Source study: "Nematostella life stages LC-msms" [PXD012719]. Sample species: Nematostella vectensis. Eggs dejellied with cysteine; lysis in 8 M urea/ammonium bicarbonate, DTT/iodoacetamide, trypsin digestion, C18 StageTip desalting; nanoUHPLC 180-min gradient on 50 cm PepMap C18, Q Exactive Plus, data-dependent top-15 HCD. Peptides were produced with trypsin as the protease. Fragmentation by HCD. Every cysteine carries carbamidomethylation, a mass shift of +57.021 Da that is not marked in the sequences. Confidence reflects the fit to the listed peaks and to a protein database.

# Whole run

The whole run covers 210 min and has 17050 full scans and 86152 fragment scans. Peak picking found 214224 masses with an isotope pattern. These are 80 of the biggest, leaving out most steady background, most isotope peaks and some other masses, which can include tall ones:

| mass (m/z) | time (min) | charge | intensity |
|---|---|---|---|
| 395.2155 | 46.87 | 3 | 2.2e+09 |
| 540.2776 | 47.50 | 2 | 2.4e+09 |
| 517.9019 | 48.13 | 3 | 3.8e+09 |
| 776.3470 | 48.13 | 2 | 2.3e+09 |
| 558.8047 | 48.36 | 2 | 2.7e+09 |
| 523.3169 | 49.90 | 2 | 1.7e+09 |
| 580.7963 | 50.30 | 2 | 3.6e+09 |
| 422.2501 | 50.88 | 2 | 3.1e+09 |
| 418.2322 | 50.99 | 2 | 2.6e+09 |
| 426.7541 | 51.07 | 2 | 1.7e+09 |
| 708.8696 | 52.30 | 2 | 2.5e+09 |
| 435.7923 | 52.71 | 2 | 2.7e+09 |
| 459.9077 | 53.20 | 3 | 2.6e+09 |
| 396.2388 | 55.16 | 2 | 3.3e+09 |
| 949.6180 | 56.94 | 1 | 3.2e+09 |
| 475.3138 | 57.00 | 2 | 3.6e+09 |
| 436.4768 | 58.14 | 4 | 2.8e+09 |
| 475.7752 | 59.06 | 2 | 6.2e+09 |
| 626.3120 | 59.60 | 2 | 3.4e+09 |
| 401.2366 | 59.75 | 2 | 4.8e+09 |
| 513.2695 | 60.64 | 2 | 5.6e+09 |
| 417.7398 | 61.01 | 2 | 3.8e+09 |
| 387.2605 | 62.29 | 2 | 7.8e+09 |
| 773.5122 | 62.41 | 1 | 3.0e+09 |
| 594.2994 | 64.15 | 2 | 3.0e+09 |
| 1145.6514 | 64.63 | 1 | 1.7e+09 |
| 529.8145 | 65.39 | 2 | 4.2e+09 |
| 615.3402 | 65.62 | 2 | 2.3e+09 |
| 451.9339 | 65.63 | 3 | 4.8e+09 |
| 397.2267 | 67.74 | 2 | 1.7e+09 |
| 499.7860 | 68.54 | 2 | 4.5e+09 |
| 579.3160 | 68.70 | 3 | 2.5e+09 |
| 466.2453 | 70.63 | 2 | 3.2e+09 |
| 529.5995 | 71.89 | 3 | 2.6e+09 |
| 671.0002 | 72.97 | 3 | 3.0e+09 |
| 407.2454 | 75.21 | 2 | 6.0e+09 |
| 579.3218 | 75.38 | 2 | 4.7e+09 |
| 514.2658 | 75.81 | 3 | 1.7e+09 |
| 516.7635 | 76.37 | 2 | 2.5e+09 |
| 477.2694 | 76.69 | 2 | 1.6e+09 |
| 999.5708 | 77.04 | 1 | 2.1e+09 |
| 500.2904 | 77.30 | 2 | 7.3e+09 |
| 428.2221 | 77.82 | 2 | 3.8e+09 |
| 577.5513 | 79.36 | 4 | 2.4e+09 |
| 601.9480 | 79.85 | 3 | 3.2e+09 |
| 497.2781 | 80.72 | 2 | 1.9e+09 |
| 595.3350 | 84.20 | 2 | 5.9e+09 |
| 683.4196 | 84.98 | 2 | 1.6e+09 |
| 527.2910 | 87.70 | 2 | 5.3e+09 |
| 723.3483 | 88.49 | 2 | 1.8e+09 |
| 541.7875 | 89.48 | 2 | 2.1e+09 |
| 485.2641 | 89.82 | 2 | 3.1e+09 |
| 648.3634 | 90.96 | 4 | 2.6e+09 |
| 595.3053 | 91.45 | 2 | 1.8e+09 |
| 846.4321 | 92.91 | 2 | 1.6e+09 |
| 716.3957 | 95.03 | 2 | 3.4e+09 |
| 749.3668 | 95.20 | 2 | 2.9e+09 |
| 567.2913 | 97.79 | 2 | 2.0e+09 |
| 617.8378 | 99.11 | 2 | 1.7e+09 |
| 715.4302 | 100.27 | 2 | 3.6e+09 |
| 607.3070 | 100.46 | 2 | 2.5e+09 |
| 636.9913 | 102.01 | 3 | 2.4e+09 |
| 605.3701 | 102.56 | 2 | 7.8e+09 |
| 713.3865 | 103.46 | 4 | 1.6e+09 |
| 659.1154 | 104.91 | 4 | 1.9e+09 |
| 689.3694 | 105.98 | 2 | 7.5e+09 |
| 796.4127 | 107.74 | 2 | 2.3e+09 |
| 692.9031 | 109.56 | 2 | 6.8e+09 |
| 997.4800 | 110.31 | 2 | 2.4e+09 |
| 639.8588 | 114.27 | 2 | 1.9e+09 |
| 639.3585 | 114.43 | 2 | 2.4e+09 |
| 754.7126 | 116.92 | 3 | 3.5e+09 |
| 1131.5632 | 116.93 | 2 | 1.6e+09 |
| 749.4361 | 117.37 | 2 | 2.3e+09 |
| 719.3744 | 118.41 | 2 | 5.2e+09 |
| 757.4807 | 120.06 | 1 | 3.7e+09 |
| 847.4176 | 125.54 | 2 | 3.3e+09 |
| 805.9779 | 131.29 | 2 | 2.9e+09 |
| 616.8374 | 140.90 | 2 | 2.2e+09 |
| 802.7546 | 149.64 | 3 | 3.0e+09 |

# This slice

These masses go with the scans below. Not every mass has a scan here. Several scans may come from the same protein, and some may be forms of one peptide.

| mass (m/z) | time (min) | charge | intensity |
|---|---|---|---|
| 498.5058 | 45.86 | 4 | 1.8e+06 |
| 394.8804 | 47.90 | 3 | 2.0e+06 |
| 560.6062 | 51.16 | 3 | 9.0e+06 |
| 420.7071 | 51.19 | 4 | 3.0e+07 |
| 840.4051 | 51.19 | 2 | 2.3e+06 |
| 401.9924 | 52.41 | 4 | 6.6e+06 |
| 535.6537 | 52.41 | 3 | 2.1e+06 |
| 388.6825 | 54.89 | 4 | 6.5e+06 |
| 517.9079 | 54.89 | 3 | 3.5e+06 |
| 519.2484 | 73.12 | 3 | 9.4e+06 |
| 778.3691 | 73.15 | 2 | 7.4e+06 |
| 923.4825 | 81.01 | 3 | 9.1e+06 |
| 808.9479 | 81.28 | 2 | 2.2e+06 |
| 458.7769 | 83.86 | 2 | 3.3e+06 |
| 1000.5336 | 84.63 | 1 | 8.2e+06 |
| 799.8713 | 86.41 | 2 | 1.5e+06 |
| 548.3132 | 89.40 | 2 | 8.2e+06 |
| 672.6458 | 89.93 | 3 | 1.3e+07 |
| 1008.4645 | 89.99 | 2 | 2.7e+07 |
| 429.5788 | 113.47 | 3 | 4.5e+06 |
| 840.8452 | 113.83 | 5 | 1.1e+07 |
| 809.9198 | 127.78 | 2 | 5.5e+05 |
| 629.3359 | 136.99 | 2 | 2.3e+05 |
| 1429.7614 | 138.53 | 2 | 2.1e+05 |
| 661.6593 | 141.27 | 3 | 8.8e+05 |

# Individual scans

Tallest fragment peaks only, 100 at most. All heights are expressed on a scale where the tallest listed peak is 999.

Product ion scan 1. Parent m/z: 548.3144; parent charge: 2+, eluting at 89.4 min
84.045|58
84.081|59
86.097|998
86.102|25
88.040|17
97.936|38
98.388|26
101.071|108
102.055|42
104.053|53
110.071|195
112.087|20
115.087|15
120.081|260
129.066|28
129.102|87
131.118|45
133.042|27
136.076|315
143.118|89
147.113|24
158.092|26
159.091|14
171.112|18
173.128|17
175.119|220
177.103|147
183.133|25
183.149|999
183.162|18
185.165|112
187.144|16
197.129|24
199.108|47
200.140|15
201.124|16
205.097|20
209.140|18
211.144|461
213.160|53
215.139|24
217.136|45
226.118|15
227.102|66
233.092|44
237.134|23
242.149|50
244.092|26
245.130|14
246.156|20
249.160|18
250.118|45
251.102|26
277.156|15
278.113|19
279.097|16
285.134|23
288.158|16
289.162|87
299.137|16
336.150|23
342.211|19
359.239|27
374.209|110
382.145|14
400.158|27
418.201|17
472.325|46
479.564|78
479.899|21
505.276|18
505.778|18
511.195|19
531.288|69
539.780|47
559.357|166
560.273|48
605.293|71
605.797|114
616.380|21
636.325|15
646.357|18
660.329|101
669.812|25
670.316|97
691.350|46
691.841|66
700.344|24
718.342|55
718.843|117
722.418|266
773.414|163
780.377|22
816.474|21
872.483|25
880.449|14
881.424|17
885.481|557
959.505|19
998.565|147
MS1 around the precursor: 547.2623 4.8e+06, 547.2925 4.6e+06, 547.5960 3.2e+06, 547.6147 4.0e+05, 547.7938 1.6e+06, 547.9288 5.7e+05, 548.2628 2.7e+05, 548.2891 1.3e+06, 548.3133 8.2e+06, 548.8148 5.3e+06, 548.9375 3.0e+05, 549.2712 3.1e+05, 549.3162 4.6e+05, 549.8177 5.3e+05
Interpreted peaks:
175.119	y1
246.156	y2
359.239	y3
472.325	y4
559.357	y5
722.418	y6
885.481	y7
998.565	y8
211.144	b2
374.209	b3
158.092	y1-NH3
342.211	y3-NH3
183.149	a2
173.128	internal SL-CO
201.124	internal SL
233.092	internal YS-H2O
249.160	internal LY-CO
251.102	internal YS
277.156	internal LY
86.097	L/I immonium
112.087	R-NH3 immonium
136.076	Y immonium
Top hit: PLYYSLIAR - 99%
Probably mixed in: AGLQDFHVIEIENR (3+, m/z 547.62): b2 129.066, b3 242.149, y2 289.162, y3 418.201, y4 531.288, y5 660.329, y6 773.414, y7 872.483

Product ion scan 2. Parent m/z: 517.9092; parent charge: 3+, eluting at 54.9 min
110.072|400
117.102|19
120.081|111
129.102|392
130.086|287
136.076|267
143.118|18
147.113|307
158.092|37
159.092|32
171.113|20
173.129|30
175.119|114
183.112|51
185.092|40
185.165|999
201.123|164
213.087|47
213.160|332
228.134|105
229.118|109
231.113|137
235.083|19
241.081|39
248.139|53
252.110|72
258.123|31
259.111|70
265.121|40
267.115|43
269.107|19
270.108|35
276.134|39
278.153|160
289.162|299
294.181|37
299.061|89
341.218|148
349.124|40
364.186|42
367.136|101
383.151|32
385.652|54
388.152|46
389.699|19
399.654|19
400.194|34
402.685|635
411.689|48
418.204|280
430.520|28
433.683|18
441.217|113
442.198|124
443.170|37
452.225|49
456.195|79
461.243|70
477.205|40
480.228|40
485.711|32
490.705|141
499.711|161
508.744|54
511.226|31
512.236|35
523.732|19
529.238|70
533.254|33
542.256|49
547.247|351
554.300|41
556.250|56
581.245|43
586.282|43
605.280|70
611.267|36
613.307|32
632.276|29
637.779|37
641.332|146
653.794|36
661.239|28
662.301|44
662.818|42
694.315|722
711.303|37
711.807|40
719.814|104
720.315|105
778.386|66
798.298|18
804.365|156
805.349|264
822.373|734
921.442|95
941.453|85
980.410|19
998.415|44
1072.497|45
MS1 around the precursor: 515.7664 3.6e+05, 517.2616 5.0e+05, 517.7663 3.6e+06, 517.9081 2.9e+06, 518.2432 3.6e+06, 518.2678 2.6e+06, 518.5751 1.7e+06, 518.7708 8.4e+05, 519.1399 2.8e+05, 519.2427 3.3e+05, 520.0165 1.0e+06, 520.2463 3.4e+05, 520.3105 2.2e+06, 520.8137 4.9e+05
Interpreted peaks:
147.113	y1
278.153	y2
441.217	y3
554.300	y4
641.332	y5
778.386	y6
389.699	y6^2
941.453	y7
1072.497	y8
605.280	y9^2
662.301	y10^2
719.814	y11^2
229.118	b2
456.195	b7^2
998.415	b8
499.711	b8^2
556.250	b9^2
637.779	b10^2
129.102	y1-H2O
130.086	y1-NH3
653.794	y10-NH3^2
711.303	y11-NH3^2
980.410	b8-H2O
490.705	b8-H2O^2
547.247	b9-H2O^2
201.123	a2
512.236	parent-NH3^3
364.186	internal SLY
367.136	internal DNH
383.151	internal NHM
110.072	H immonium
136.076	Y immonium
711.807	y11-NH3^2+i
720.315	y11^2+i
Top hit: IDNHMYHSLYMK - 99%

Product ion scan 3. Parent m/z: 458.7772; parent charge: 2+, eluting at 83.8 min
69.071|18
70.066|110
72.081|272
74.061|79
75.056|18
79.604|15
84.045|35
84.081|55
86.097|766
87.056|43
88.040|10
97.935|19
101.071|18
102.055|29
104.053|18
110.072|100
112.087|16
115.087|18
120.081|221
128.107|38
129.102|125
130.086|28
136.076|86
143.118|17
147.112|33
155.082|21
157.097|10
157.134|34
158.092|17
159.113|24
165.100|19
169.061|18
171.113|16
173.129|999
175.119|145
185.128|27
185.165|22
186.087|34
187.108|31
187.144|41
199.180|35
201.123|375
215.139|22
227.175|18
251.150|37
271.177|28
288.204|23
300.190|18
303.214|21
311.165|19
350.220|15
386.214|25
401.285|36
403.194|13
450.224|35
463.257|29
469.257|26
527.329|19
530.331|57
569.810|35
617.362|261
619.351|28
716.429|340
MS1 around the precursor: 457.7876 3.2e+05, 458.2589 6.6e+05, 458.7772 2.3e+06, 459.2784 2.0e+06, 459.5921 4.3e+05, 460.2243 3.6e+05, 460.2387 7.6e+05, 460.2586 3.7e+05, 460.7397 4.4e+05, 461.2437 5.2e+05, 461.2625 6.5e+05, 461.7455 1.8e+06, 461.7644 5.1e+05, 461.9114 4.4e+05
Interpreted peaks:
175.119	y1
288.204	y2
401.285	y3
530.331	y4
617.362	y5
716.429	y6
201.123	b2
300.190	b3
158.092	y1-NH3
271.177	y2-NH3
173.129	a2
159.113	internal VS-CO
187.108	internal VS
199.180	internal II-CO
227.175	internal II
72.081	V immonium
84.045	E-H2O immonium
86.097	L/I immonium
102.055	E immonium
112.087	R-NH3 immonium
Top hit: SIVSEIIR - 99%

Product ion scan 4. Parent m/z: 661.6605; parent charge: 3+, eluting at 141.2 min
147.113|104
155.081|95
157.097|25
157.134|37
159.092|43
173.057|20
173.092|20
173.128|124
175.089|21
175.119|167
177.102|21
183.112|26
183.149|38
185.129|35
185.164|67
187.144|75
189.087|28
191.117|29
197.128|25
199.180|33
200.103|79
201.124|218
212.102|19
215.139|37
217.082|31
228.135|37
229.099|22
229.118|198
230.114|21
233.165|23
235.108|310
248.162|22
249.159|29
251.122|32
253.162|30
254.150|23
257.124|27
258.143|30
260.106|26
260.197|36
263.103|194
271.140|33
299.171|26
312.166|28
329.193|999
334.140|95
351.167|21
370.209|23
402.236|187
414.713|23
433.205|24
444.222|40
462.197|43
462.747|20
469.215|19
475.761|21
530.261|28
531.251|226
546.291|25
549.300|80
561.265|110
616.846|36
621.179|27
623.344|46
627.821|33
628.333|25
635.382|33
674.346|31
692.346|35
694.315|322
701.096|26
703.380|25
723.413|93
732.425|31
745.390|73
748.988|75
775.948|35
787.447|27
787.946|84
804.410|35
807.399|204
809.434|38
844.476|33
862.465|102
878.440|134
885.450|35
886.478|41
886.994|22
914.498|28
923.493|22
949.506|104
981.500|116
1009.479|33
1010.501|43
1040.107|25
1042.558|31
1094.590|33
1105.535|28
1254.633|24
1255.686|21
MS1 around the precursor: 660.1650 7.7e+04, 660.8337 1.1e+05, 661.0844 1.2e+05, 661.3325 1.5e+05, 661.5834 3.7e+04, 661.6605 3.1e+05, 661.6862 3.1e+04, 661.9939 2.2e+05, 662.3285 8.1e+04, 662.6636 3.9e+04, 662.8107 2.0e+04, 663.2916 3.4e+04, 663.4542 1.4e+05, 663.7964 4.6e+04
Interpreted peaks:
175.119	y1
329.193	y3
444.222	y4
531.251	y5
694.315	y6
807.399	y7
878.440	y8
1009.479	y9
263.103	b2
334.140	b3
462.197	b4
561.265	b5
674.346	b6
745.390	b7
1105.535	b10
312.166	y3-NH3
257.124	y5-H2O^2
235.108	a2
155.081	internal PG
157.134	internal LA-CO
173.092	internal AT
185.129	internal LA
200.103	internal AQ
212.102	internal TQ-H2O
228.135	internal QV
230.114	internal TQ
260.106	internal QM
299.171	internal AQV
Top hit: DFAQVLATQMALYSDPGR - 99%

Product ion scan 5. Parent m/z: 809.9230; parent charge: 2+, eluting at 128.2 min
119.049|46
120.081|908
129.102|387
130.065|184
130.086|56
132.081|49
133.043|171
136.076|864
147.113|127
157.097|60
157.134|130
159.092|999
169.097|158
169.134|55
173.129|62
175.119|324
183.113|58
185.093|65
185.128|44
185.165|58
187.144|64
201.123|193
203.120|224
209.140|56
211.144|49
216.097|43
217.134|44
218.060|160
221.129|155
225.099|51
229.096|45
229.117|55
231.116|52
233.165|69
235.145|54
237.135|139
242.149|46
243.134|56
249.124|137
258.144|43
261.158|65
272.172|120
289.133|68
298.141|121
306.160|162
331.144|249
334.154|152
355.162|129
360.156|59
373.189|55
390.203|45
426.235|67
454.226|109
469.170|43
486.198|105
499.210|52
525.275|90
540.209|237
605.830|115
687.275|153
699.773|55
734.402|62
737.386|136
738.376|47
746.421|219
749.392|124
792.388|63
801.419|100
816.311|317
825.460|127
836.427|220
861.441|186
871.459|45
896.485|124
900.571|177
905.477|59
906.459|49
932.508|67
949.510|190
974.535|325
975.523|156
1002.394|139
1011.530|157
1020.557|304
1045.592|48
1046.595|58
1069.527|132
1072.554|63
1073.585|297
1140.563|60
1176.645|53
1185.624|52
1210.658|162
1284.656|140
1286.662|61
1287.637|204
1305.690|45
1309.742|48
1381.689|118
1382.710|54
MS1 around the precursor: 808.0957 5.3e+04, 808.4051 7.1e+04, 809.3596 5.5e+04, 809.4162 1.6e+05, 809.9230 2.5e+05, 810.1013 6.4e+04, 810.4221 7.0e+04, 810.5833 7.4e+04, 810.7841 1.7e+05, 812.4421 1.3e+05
Interpreted peaks: none made
Top hit: none found

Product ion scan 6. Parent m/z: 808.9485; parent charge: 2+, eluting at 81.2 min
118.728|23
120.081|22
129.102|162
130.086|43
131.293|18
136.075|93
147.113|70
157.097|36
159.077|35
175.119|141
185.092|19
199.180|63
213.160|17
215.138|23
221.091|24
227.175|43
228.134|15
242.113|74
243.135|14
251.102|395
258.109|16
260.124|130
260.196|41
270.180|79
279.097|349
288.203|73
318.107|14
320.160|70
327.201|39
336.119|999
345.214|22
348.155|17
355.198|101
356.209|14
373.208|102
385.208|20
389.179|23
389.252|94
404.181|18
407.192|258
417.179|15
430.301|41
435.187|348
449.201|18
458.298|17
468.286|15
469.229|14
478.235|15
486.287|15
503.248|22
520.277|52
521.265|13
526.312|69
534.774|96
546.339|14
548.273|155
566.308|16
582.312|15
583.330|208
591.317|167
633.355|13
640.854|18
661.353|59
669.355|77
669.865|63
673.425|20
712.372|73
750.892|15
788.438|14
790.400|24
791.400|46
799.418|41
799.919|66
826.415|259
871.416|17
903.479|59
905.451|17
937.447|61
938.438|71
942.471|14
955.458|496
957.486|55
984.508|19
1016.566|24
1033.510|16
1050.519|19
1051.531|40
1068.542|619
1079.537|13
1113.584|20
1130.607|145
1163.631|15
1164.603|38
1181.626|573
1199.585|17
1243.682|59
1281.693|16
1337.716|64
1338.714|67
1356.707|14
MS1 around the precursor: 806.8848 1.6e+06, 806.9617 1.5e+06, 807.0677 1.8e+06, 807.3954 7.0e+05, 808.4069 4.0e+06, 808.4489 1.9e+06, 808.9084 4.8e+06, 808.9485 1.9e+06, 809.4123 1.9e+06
Interpreted peaks:
147.113	y1
260.196	y2
430.301	y4
673.425	y6
788.438	y7
903.479	y8
1016.566	y9
1130.607	y10
1243.682	y11
159.077	b2
260.124	b3
373.208	b4
486.287	b5
1356.707	b13
129.102	y1-H2O
130.086	y1-NH3
1113.584	y10-NH3
242.113	b3-H2O
355.198	b4-H2O
468.286	b5-H2O
1338.714	b13-H2O
345.214	a4
458.298	a5
Top hit: TGTLINIDDKDGIIK via the M+1 peak - 90%

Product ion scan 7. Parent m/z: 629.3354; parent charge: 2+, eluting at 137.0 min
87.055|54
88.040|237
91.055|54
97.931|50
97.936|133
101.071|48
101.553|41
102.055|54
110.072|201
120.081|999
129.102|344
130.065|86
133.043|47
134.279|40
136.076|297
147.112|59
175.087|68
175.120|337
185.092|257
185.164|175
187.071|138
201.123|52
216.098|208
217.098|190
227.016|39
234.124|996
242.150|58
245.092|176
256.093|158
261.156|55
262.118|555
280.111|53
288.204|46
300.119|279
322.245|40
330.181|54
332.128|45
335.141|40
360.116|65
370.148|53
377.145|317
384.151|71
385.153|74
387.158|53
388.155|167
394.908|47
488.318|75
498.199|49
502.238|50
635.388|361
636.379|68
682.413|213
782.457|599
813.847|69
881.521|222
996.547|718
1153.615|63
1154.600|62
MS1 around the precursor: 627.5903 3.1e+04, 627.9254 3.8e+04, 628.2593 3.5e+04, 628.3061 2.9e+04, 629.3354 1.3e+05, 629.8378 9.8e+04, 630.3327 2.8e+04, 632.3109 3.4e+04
Interpreted peaks:
175.120	y1
288.204	y2
488.318	y4
635.388	y5
782.457	y6
881.521	y7
996.547	y8
262.118	b2
377.145	b3
245.092	b2-NH3
360.116	b3-NH3
87.055	a1
234.124	a2
201.123	internal SL
88.040	D immonium
120.081	F immonium
Top hit: NFDVFFSLIR - 99%

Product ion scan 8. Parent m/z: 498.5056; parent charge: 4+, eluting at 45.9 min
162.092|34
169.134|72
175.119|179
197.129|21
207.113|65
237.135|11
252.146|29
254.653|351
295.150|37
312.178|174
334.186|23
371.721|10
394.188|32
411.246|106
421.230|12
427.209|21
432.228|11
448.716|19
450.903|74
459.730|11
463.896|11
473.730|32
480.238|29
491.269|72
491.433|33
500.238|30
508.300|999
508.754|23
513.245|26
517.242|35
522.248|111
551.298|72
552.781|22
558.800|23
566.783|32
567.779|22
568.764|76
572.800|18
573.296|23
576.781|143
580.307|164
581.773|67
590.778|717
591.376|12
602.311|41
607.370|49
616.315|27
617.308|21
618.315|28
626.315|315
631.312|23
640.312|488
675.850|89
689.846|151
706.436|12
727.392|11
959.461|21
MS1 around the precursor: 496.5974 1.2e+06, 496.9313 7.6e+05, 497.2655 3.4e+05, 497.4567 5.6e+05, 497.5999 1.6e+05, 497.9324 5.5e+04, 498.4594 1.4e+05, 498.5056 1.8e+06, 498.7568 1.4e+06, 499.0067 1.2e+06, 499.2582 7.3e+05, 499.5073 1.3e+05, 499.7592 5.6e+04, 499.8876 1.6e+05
Interpreted peaks: none made
Top hit: none found

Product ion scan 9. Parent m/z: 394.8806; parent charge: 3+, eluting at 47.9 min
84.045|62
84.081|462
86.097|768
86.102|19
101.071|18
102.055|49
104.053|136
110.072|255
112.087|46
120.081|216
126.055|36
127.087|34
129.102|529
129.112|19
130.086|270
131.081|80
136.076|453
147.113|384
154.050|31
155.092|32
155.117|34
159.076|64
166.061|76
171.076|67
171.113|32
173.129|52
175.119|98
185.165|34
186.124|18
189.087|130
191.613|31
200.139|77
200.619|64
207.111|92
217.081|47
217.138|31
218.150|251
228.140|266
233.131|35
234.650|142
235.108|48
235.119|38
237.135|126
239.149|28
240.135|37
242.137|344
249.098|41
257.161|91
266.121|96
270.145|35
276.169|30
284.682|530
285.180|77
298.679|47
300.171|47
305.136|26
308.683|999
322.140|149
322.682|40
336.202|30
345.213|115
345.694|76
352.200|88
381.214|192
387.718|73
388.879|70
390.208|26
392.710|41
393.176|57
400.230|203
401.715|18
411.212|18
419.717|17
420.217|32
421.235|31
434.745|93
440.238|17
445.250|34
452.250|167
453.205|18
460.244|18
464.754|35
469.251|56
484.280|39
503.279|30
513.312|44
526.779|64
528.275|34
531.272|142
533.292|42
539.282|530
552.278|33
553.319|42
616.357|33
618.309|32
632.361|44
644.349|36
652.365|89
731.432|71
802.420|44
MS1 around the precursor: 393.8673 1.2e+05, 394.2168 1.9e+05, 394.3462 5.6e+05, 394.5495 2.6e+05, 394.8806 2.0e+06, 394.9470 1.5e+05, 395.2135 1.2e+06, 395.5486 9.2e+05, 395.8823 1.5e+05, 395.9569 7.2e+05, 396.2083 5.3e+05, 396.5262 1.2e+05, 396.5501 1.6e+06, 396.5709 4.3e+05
Interpreted peaks:
147.113	y1
218.150	y2
381.214	y3
452.250	y4
539.282	y5
270.145	y5^2
652.365	y6
400.230	b3
200.619	b3^2
531.272	b4
644.349	b5
322.682	b5^2
802.420	b7
401.715	b7^2
129.102	y1-H2O
130.086	y1-NH3
200.139	y2-H2O
191.613	b3-H2O^2
392.710	b7-H2O^2
129.112	a1
503.279	a4
616.357	a5
388.879	parent-H2O^3
322.140	internal SAY
393.176	internal SAYA
84.081	K-NH3 immonium
86.097	L/I immonium
104.053	M immonium
112.087	R-NH3 immonium
136.076	Y immonium
Top hit: RKDMLSAYAK - 99%

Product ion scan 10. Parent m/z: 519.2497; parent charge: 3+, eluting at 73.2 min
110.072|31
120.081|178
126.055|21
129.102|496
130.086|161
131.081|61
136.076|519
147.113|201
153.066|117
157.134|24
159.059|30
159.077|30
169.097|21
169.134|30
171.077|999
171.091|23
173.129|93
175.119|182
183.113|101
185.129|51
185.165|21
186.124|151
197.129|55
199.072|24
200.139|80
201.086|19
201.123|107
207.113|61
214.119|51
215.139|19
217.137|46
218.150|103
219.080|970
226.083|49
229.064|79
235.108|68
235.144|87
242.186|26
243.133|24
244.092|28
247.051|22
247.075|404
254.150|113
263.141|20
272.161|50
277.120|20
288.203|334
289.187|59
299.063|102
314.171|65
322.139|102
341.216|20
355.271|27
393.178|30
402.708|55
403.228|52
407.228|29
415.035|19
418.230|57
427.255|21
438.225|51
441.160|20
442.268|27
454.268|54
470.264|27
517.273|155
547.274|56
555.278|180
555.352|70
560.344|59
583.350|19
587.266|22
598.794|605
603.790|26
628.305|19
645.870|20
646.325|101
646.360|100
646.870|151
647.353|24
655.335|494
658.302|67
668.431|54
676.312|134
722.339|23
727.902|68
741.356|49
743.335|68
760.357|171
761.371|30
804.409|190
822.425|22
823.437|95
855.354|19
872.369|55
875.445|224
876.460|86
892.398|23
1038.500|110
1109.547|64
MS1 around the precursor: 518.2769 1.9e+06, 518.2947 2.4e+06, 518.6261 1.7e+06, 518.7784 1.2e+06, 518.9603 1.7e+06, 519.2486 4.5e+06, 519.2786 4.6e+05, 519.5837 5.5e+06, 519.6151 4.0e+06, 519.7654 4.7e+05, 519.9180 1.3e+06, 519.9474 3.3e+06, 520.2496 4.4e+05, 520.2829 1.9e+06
Interpreted peaks:
147.113	y1
218.150	y2
289.187	y3
418.230	y4
547.274	y5
676.312	y6
804.409	y7
402.708	y7^2
875.445	y8
438.225	y8^2
1038.500	y9
1109.547	y10
555.278	y10^2
598.794	y11^2
655.335	y12^2
247.075	b2
129.102	y1-H2O
130.086	y1-NH3
200.139	y2-H2O
201.123	y2-NH3
272.161	y3-NH3
658.302	y6-H2O
646.325	y12-H2O^2
229.064	b2-H2O
219.080	a2
131.081	internal SA-CO
159.077	internal SA
201.086	internal EA
207.113	internal AY-CO
235.108	internal AY
322.139	internal SAY
393.178	internal SAYA
136.076	Y immonium
Top hit: DMLSAYAKEEEAAK - 99%

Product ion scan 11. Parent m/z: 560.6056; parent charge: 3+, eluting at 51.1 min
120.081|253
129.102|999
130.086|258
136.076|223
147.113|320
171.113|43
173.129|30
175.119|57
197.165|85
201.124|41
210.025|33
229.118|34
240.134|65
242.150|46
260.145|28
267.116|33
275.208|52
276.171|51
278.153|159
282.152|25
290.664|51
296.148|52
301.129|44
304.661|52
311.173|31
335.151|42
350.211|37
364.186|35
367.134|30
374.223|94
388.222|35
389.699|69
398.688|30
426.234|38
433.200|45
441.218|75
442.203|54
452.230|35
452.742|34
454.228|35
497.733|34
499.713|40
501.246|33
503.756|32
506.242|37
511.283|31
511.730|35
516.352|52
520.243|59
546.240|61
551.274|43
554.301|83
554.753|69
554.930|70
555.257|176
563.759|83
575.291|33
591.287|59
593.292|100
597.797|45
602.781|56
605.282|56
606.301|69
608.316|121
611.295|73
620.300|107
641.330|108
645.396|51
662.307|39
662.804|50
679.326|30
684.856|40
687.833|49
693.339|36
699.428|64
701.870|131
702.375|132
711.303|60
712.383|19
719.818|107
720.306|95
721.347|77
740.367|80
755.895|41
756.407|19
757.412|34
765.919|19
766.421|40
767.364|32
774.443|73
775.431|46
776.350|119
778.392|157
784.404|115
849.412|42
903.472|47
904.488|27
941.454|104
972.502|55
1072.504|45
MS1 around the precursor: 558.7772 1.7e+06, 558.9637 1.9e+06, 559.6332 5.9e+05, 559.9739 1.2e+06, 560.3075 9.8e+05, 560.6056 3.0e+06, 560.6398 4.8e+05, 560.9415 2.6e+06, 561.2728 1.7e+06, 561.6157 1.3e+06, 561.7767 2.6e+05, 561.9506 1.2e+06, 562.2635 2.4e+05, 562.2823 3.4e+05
Against scan 2, this peptide measures about 128.09 Da heavier. Shared peaks include scan 2's y5, y6, y6^2, y7, y8, y9^2, y10^2 and y11^2. Shifted by that mass, divided by the ion's charge: that scan's b7^2 to 520.243 (b8^2 here), b8^2 to 563.759 (b9^2 here), b9^2 to 620.300 (b10^2 here).
Interpreted peaks:
147.113	y1
278.153	y2
441.218	y3
554.301	y4
641.330	y5
778.392	y6
389.699	y6^2
941.454	y7
1072.504	y8
605.282	y9^2
662.307	y10^2
719.818	y11^2
776.350	y12^2
608.316	b5
304.661	b5^2
520.243	b8^2
563.759	b9^2
620.300	b10^2
129.102	y1-H2O
130.086	y1-NH3
260.145	y2-H2O
711.303	y11-NH3^2
454.228	b4-NH3
591.287	b5-NH3
296.148	b5-NH3^2
721.347	b6-H2O
511.730	b8-NH3^2
554.753	b9-H2O^2
611.295	b10-H2O^2
554.930	parent-NH3^3
364.186	internal SLY
367.134	internal DNH
501.246	internal YHSL
136.076	Y immonium
662.804	y10^2+i
Top hit: KIDNHMYHSLYMK - 99%

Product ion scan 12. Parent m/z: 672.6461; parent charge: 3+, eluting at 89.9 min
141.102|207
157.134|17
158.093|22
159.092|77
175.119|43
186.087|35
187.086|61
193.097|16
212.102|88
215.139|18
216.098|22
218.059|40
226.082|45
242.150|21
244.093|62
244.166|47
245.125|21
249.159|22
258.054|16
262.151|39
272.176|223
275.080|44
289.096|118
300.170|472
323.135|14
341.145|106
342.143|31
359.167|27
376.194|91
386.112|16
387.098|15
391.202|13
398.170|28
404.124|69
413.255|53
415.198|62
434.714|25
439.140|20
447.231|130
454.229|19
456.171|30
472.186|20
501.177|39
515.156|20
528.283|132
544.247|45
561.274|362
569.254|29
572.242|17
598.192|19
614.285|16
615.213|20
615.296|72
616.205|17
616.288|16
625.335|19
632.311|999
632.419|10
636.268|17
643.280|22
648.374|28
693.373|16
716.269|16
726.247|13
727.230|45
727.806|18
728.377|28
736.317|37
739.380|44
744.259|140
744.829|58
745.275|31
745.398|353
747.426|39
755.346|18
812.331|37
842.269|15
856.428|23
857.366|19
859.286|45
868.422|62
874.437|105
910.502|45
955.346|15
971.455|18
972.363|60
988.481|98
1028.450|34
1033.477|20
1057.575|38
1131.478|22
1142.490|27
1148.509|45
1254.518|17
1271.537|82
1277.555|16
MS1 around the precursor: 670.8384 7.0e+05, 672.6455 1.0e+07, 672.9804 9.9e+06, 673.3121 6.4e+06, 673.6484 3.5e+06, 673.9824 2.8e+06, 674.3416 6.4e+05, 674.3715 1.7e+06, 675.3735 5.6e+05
Interpreted peaks:
175.119	y1
262.151	y2
376.194	y3
447.231	y4
561.274	y5
632.311	y6
745.398	y7
874.437	y8
988.481	y9
1148.509	y10
1277.555	y11
744.829	y13^2
300.170	b2
413.255	b3
528.283	b4
625.335	b5
739.380	b6
868.422	b7
1028.450	b8
1142.490	b9
1271.537	b10
158.093	y1-NH3
245.125	y2-NH3
359.167	y3-NH3
544.247	y5-NH3
856.428	y8-H2O
971.455	y9-NH3
1131.478	y10-NH3
736.317	y13-NH3^2
1254.518	b10-NH3
272.176	a2
186.087	internal AN
212.102	internal PN
216.098	internal NE-CO
226.082	internal NE-H2O
244.093	internal NE
275.080	internal CN
323.135	internal PNE-H2O
341.145	internal PNE
386.112	internal NEC-H2O
404.124	internal NEC
415.198	internal WLD
456.171	internal DPNE
501.177	internal PNEC
744.259	internal PNECNE
159.092	W immonium
Top hit: IWLDPNECNEIANANSR - 99%

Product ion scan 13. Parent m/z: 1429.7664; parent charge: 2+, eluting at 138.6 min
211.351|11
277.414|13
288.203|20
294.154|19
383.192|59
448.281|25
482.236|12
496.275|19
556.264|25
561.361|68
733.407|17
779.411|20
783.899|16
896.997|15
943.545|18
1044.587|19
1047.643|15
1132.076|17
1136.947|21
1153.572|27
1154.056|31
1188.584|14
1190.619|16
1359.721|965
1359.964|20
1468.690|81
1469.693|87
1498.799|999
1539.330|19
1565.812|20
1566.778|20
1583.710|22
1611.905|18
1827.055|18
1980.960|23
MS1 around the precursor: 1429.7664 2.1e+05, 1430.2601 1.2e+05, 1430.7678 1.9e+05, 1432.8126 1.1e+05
Interpreted peaks: none made
Top hit: none found

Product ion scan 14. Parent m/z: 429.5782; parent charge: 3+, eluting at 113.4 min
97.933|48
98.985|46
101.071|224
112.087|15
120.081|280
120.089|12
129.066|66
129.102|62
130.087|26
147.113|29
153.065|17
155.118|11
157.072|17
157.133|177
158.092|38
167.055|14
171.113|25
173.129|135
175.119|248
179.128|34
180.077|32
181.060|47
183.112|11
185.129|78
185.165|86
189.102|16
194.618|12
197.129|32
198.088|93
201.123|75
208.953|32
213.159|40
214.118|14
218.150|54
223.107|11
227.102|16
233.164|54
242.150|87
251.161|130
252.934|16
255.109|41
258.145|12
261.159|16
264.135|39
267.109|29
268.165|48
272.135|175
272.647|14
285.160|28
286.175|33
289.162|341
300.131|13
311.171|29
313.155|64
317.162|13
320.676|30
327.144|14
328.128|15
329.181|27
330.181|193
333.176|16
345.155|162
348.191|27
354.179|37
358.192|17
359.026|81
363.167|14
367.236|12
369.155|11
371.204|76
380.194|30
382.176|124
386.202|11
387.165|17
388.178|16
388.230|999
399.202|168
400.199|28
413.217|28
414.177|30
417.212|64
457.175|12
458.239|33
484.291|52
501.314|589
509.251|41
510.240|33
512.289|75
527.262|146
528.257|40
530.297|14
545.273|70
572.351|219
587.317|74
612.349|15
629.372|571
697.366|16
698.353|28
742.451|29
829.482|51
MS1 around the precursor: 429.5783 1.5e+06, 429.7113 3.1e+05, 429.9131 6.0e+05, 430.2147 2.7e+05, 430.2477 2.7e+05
Interpreted peaks: none made
Top hit: no confident match

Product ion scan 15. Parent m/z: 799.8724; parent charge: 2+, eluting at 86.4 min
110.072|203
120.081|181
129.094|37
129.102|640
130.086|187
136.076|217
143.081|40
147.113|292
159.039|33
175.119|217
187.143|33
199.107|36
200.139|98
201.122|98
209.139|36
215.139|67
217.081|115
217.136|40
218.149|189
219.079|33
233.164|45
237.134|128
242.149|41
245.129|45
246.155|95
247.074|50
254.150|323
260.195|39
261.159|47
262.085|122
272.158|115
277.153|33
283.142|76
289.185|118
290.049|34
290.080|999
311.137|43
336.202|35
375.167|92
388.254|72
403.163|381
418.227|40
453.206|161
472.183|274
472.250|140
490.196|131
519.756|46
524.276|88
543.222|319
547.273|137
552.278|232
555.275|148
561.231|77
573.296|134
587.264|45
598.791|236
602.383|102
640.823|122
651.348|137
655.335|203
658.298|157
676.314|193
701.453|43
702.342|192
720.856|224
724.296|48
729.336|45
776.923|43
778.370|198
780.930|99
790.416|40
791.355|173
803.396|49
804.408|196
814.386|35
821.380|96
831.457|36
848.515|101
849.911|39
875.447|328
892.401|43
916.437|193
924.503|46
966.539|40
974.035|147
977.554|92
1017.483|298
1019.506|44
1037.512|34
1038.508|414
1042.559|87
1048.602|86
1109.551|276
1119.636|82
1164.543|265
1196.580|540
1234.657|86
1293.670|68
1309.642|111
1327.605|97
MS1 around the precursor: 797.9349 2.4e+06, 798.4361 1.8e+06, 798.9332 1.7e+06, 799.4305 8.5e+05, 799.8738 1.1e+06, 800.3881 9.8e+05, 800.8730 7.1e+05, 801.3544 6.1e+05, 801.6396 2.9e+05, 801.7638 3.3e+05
Compared with scan 10, this peptide measures about 43.00 Da heavier. The peaks in common include that scan's y6, y7, y8, y9, y10, y10^2, y11^2 and y12^2. Shifted by that mass: scan 10's b2 to 290.080.
Interpreted peaks:
147.113	y1
218.149	y2
289.185	y3
418.227	y4
547.273	y5
676.314	y6
804.408	y7
875.447	y8
1038.508	y9
519.756	y9^2
1109.551	y10
555.275	y10^2
1196.580	y11
598.791	y11^2
655.335	y12^2
720.856	y13^2
159.039	b1
290.080	b2
403.163	b3
490.196	b4
561.231	b5
724.296	b6
129.102	y1-H2O
130.086	y1-NH3
200.139	y2-H2O
201.122	y2-NH3
272.158	y3-NH3
658.298	y6-H2O
472.183	b4-H2O
543.222	b5-H2O
453.206	b8-H2O^2
262.085	a2
375.167	a3
791.355	parent-NH3^2
143.081	internal AA
217.136	internal ML-CO
245.129	internal ML
136.076	Y immonium
Top hit: [Carbamyl]-DMLSAYAKEEEAAK - 90%

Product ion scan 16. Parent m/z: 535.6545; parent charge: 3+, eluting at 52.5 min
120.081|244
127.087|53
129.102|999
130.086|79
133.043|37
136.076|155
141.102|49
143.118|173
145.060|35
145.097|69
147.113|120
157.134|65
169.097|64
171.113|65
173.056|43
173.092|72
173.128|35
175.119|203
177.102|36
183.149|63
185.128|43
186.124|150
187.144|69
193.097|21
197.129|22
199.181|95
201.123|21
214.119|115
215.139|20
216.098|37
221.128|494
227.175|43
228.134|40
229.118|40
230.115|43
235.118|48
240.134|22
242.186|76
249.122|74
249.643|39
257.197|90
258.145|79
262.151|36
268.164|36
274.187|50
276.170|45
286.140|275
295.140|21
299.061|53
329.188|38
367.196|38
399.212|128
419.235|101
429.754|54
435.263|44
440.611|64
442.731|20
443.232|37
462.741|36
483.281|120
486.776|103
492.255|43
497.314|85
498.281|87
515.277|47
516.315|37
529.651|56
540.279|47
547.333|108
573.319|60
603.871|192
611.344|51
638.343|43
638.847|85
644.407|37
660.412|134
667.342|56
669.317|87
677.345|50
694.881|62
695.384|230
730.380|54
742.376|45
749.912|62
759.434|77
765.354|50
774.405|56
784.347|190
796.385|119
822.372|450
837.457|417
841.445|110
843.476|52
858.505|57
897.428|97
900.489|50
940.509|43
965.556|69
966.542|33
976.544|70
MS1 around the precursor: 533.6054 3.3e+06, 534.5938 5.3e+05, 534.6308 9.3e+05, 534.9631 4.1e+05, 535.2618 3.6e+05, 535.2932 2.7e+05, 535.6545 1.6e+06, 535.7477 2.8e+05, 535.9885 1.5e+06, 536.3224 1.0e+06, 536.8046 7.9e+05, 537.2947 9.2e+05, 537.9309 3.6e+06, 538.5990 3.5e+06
Interpreted peaks:
175.119	y1
262.151	y2
399.212	y3
498.281	y4
249.643	y4^2
837.457	y7
419.235	y7^2
965.556	y8
483.281	y8^2
547.333	y9^2
660.412	y11^2
440.611	y11^3
497.314	y13^3
173.056	b2
286.140	b3
603.871	b11^2
145.060	a2
258.145	a3
529.651	parent-H2O^3
Top hit: DGLIIKKPEIVHSR - 99%

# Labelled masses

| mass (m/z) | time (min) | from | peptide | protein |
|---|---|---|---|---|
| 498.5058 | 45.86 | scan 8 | unlabelled | - |
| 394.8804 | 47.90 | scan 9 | RKDMLSAYAK | Ribosomal protein L19 (A7T1P0) |
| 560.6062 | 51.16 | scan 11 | KIDNHMYHSLYMK | Ribosomal protein L19 (A7T1P0) |
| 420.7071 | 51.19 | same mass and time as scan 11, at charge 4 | KIDNHMYHSLYMK | Ribosomal protein L19 (A7T1P0) |
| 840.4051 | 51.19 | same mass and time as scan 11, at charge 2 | KIDNHMYHSLYMK | Ribosomal protein L19 (A7T1P0) |
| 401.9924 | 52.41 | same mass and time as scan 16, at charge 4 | DGLIIKKPEIVHSR | Ribosomal protein L19 (A7T1P0) |
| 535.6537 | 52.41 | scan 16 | DGLIIKKPEIVHSR | Ribosomal protein L19 (A7T1P0) |
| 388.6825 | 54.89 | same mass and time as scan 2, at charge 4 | IDNHMYHSLYMK | Ribosomal protein L19 (A7T1P0) |
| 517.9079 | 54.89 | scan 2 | IDNHMYHSLYMK | Ribosomal protein L19 (A7T1P0) |
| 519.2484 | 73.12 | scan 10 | DMLSAYAKEEEAAK | Ribosomal protein L19 (A7T1P0) |
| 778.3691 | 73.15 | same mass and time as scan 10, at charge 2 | DMLSAYAKEEEAAK | Ribosomal protein L19 (A7T1P0) |
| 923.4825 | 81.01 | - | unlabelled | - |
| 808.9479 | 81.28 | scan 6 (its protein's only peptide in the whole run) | TGTLINIDDKDGIIK via the M+1 peak | Transcription elongation factor SPT5 (A7SKK6) (rests on one peptide) |
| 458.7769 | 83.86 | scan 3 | SIVSEIIR | Condensin complex subunit 1 (A7SNA1) |
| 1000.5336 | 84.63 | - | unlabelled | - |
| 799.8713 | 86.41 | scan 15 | [Carbamyl]-DMLSAYAKEEEAAK | Ribosomal protein L19 (A7T1P0) |
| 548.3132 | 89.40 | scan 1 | PLYYSLIAR | Vesicle-associated membrane protein 7 (A7RXX6) |
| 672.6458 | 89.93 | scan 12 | IWLDPNECNEIANANSR | Ribosomal protein L19 (A7T1P0) |
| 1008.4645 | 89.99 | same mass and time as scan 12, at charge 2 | IWLDPNECNEIANANSR | Ribosomal protein L19 (A7T1P0) |
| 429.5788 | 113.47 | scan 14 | unlabelled | - |
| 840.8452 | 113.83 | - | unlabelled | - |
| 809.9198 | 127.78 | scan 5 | unlabelled | - |
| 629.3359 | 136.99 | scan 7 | NFDVFFSLIR | Condensin complex subunit 1 (A7SNA1) |
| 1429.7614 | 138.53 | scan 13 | unlabelled | - |
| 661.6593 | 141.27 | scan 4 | DFAQVLATQMALYSDPGR | Vesicle-associated membrane protein 7 (A7RXX6) |

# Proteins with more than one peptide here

- Scans 1 and 4: 2 peptides of Vesicle-associated membrane protein 7 (NEMVEDRAFT_v1g183227, A7RXX6). These scans cover residues 2-10 and 106-123 of its 218 residues.
- Scans 2, 9, 10, 11, 12, 15 and 16: 6 peptides of Ribosomal protein L19 (NEMVEDRAFT_v1g248539, A7T1P0). These scans cover residues 22-38, 47-60, 114-126 and 181-196 of its 196 residues.
- Scans 3 and 7: 2 peptides of Condensin complex subunit 1 (NEMVEDRAFT_v1g10271, A7SNA1). These scans cover residues 55-64 and 268-275 of its 1367 residues.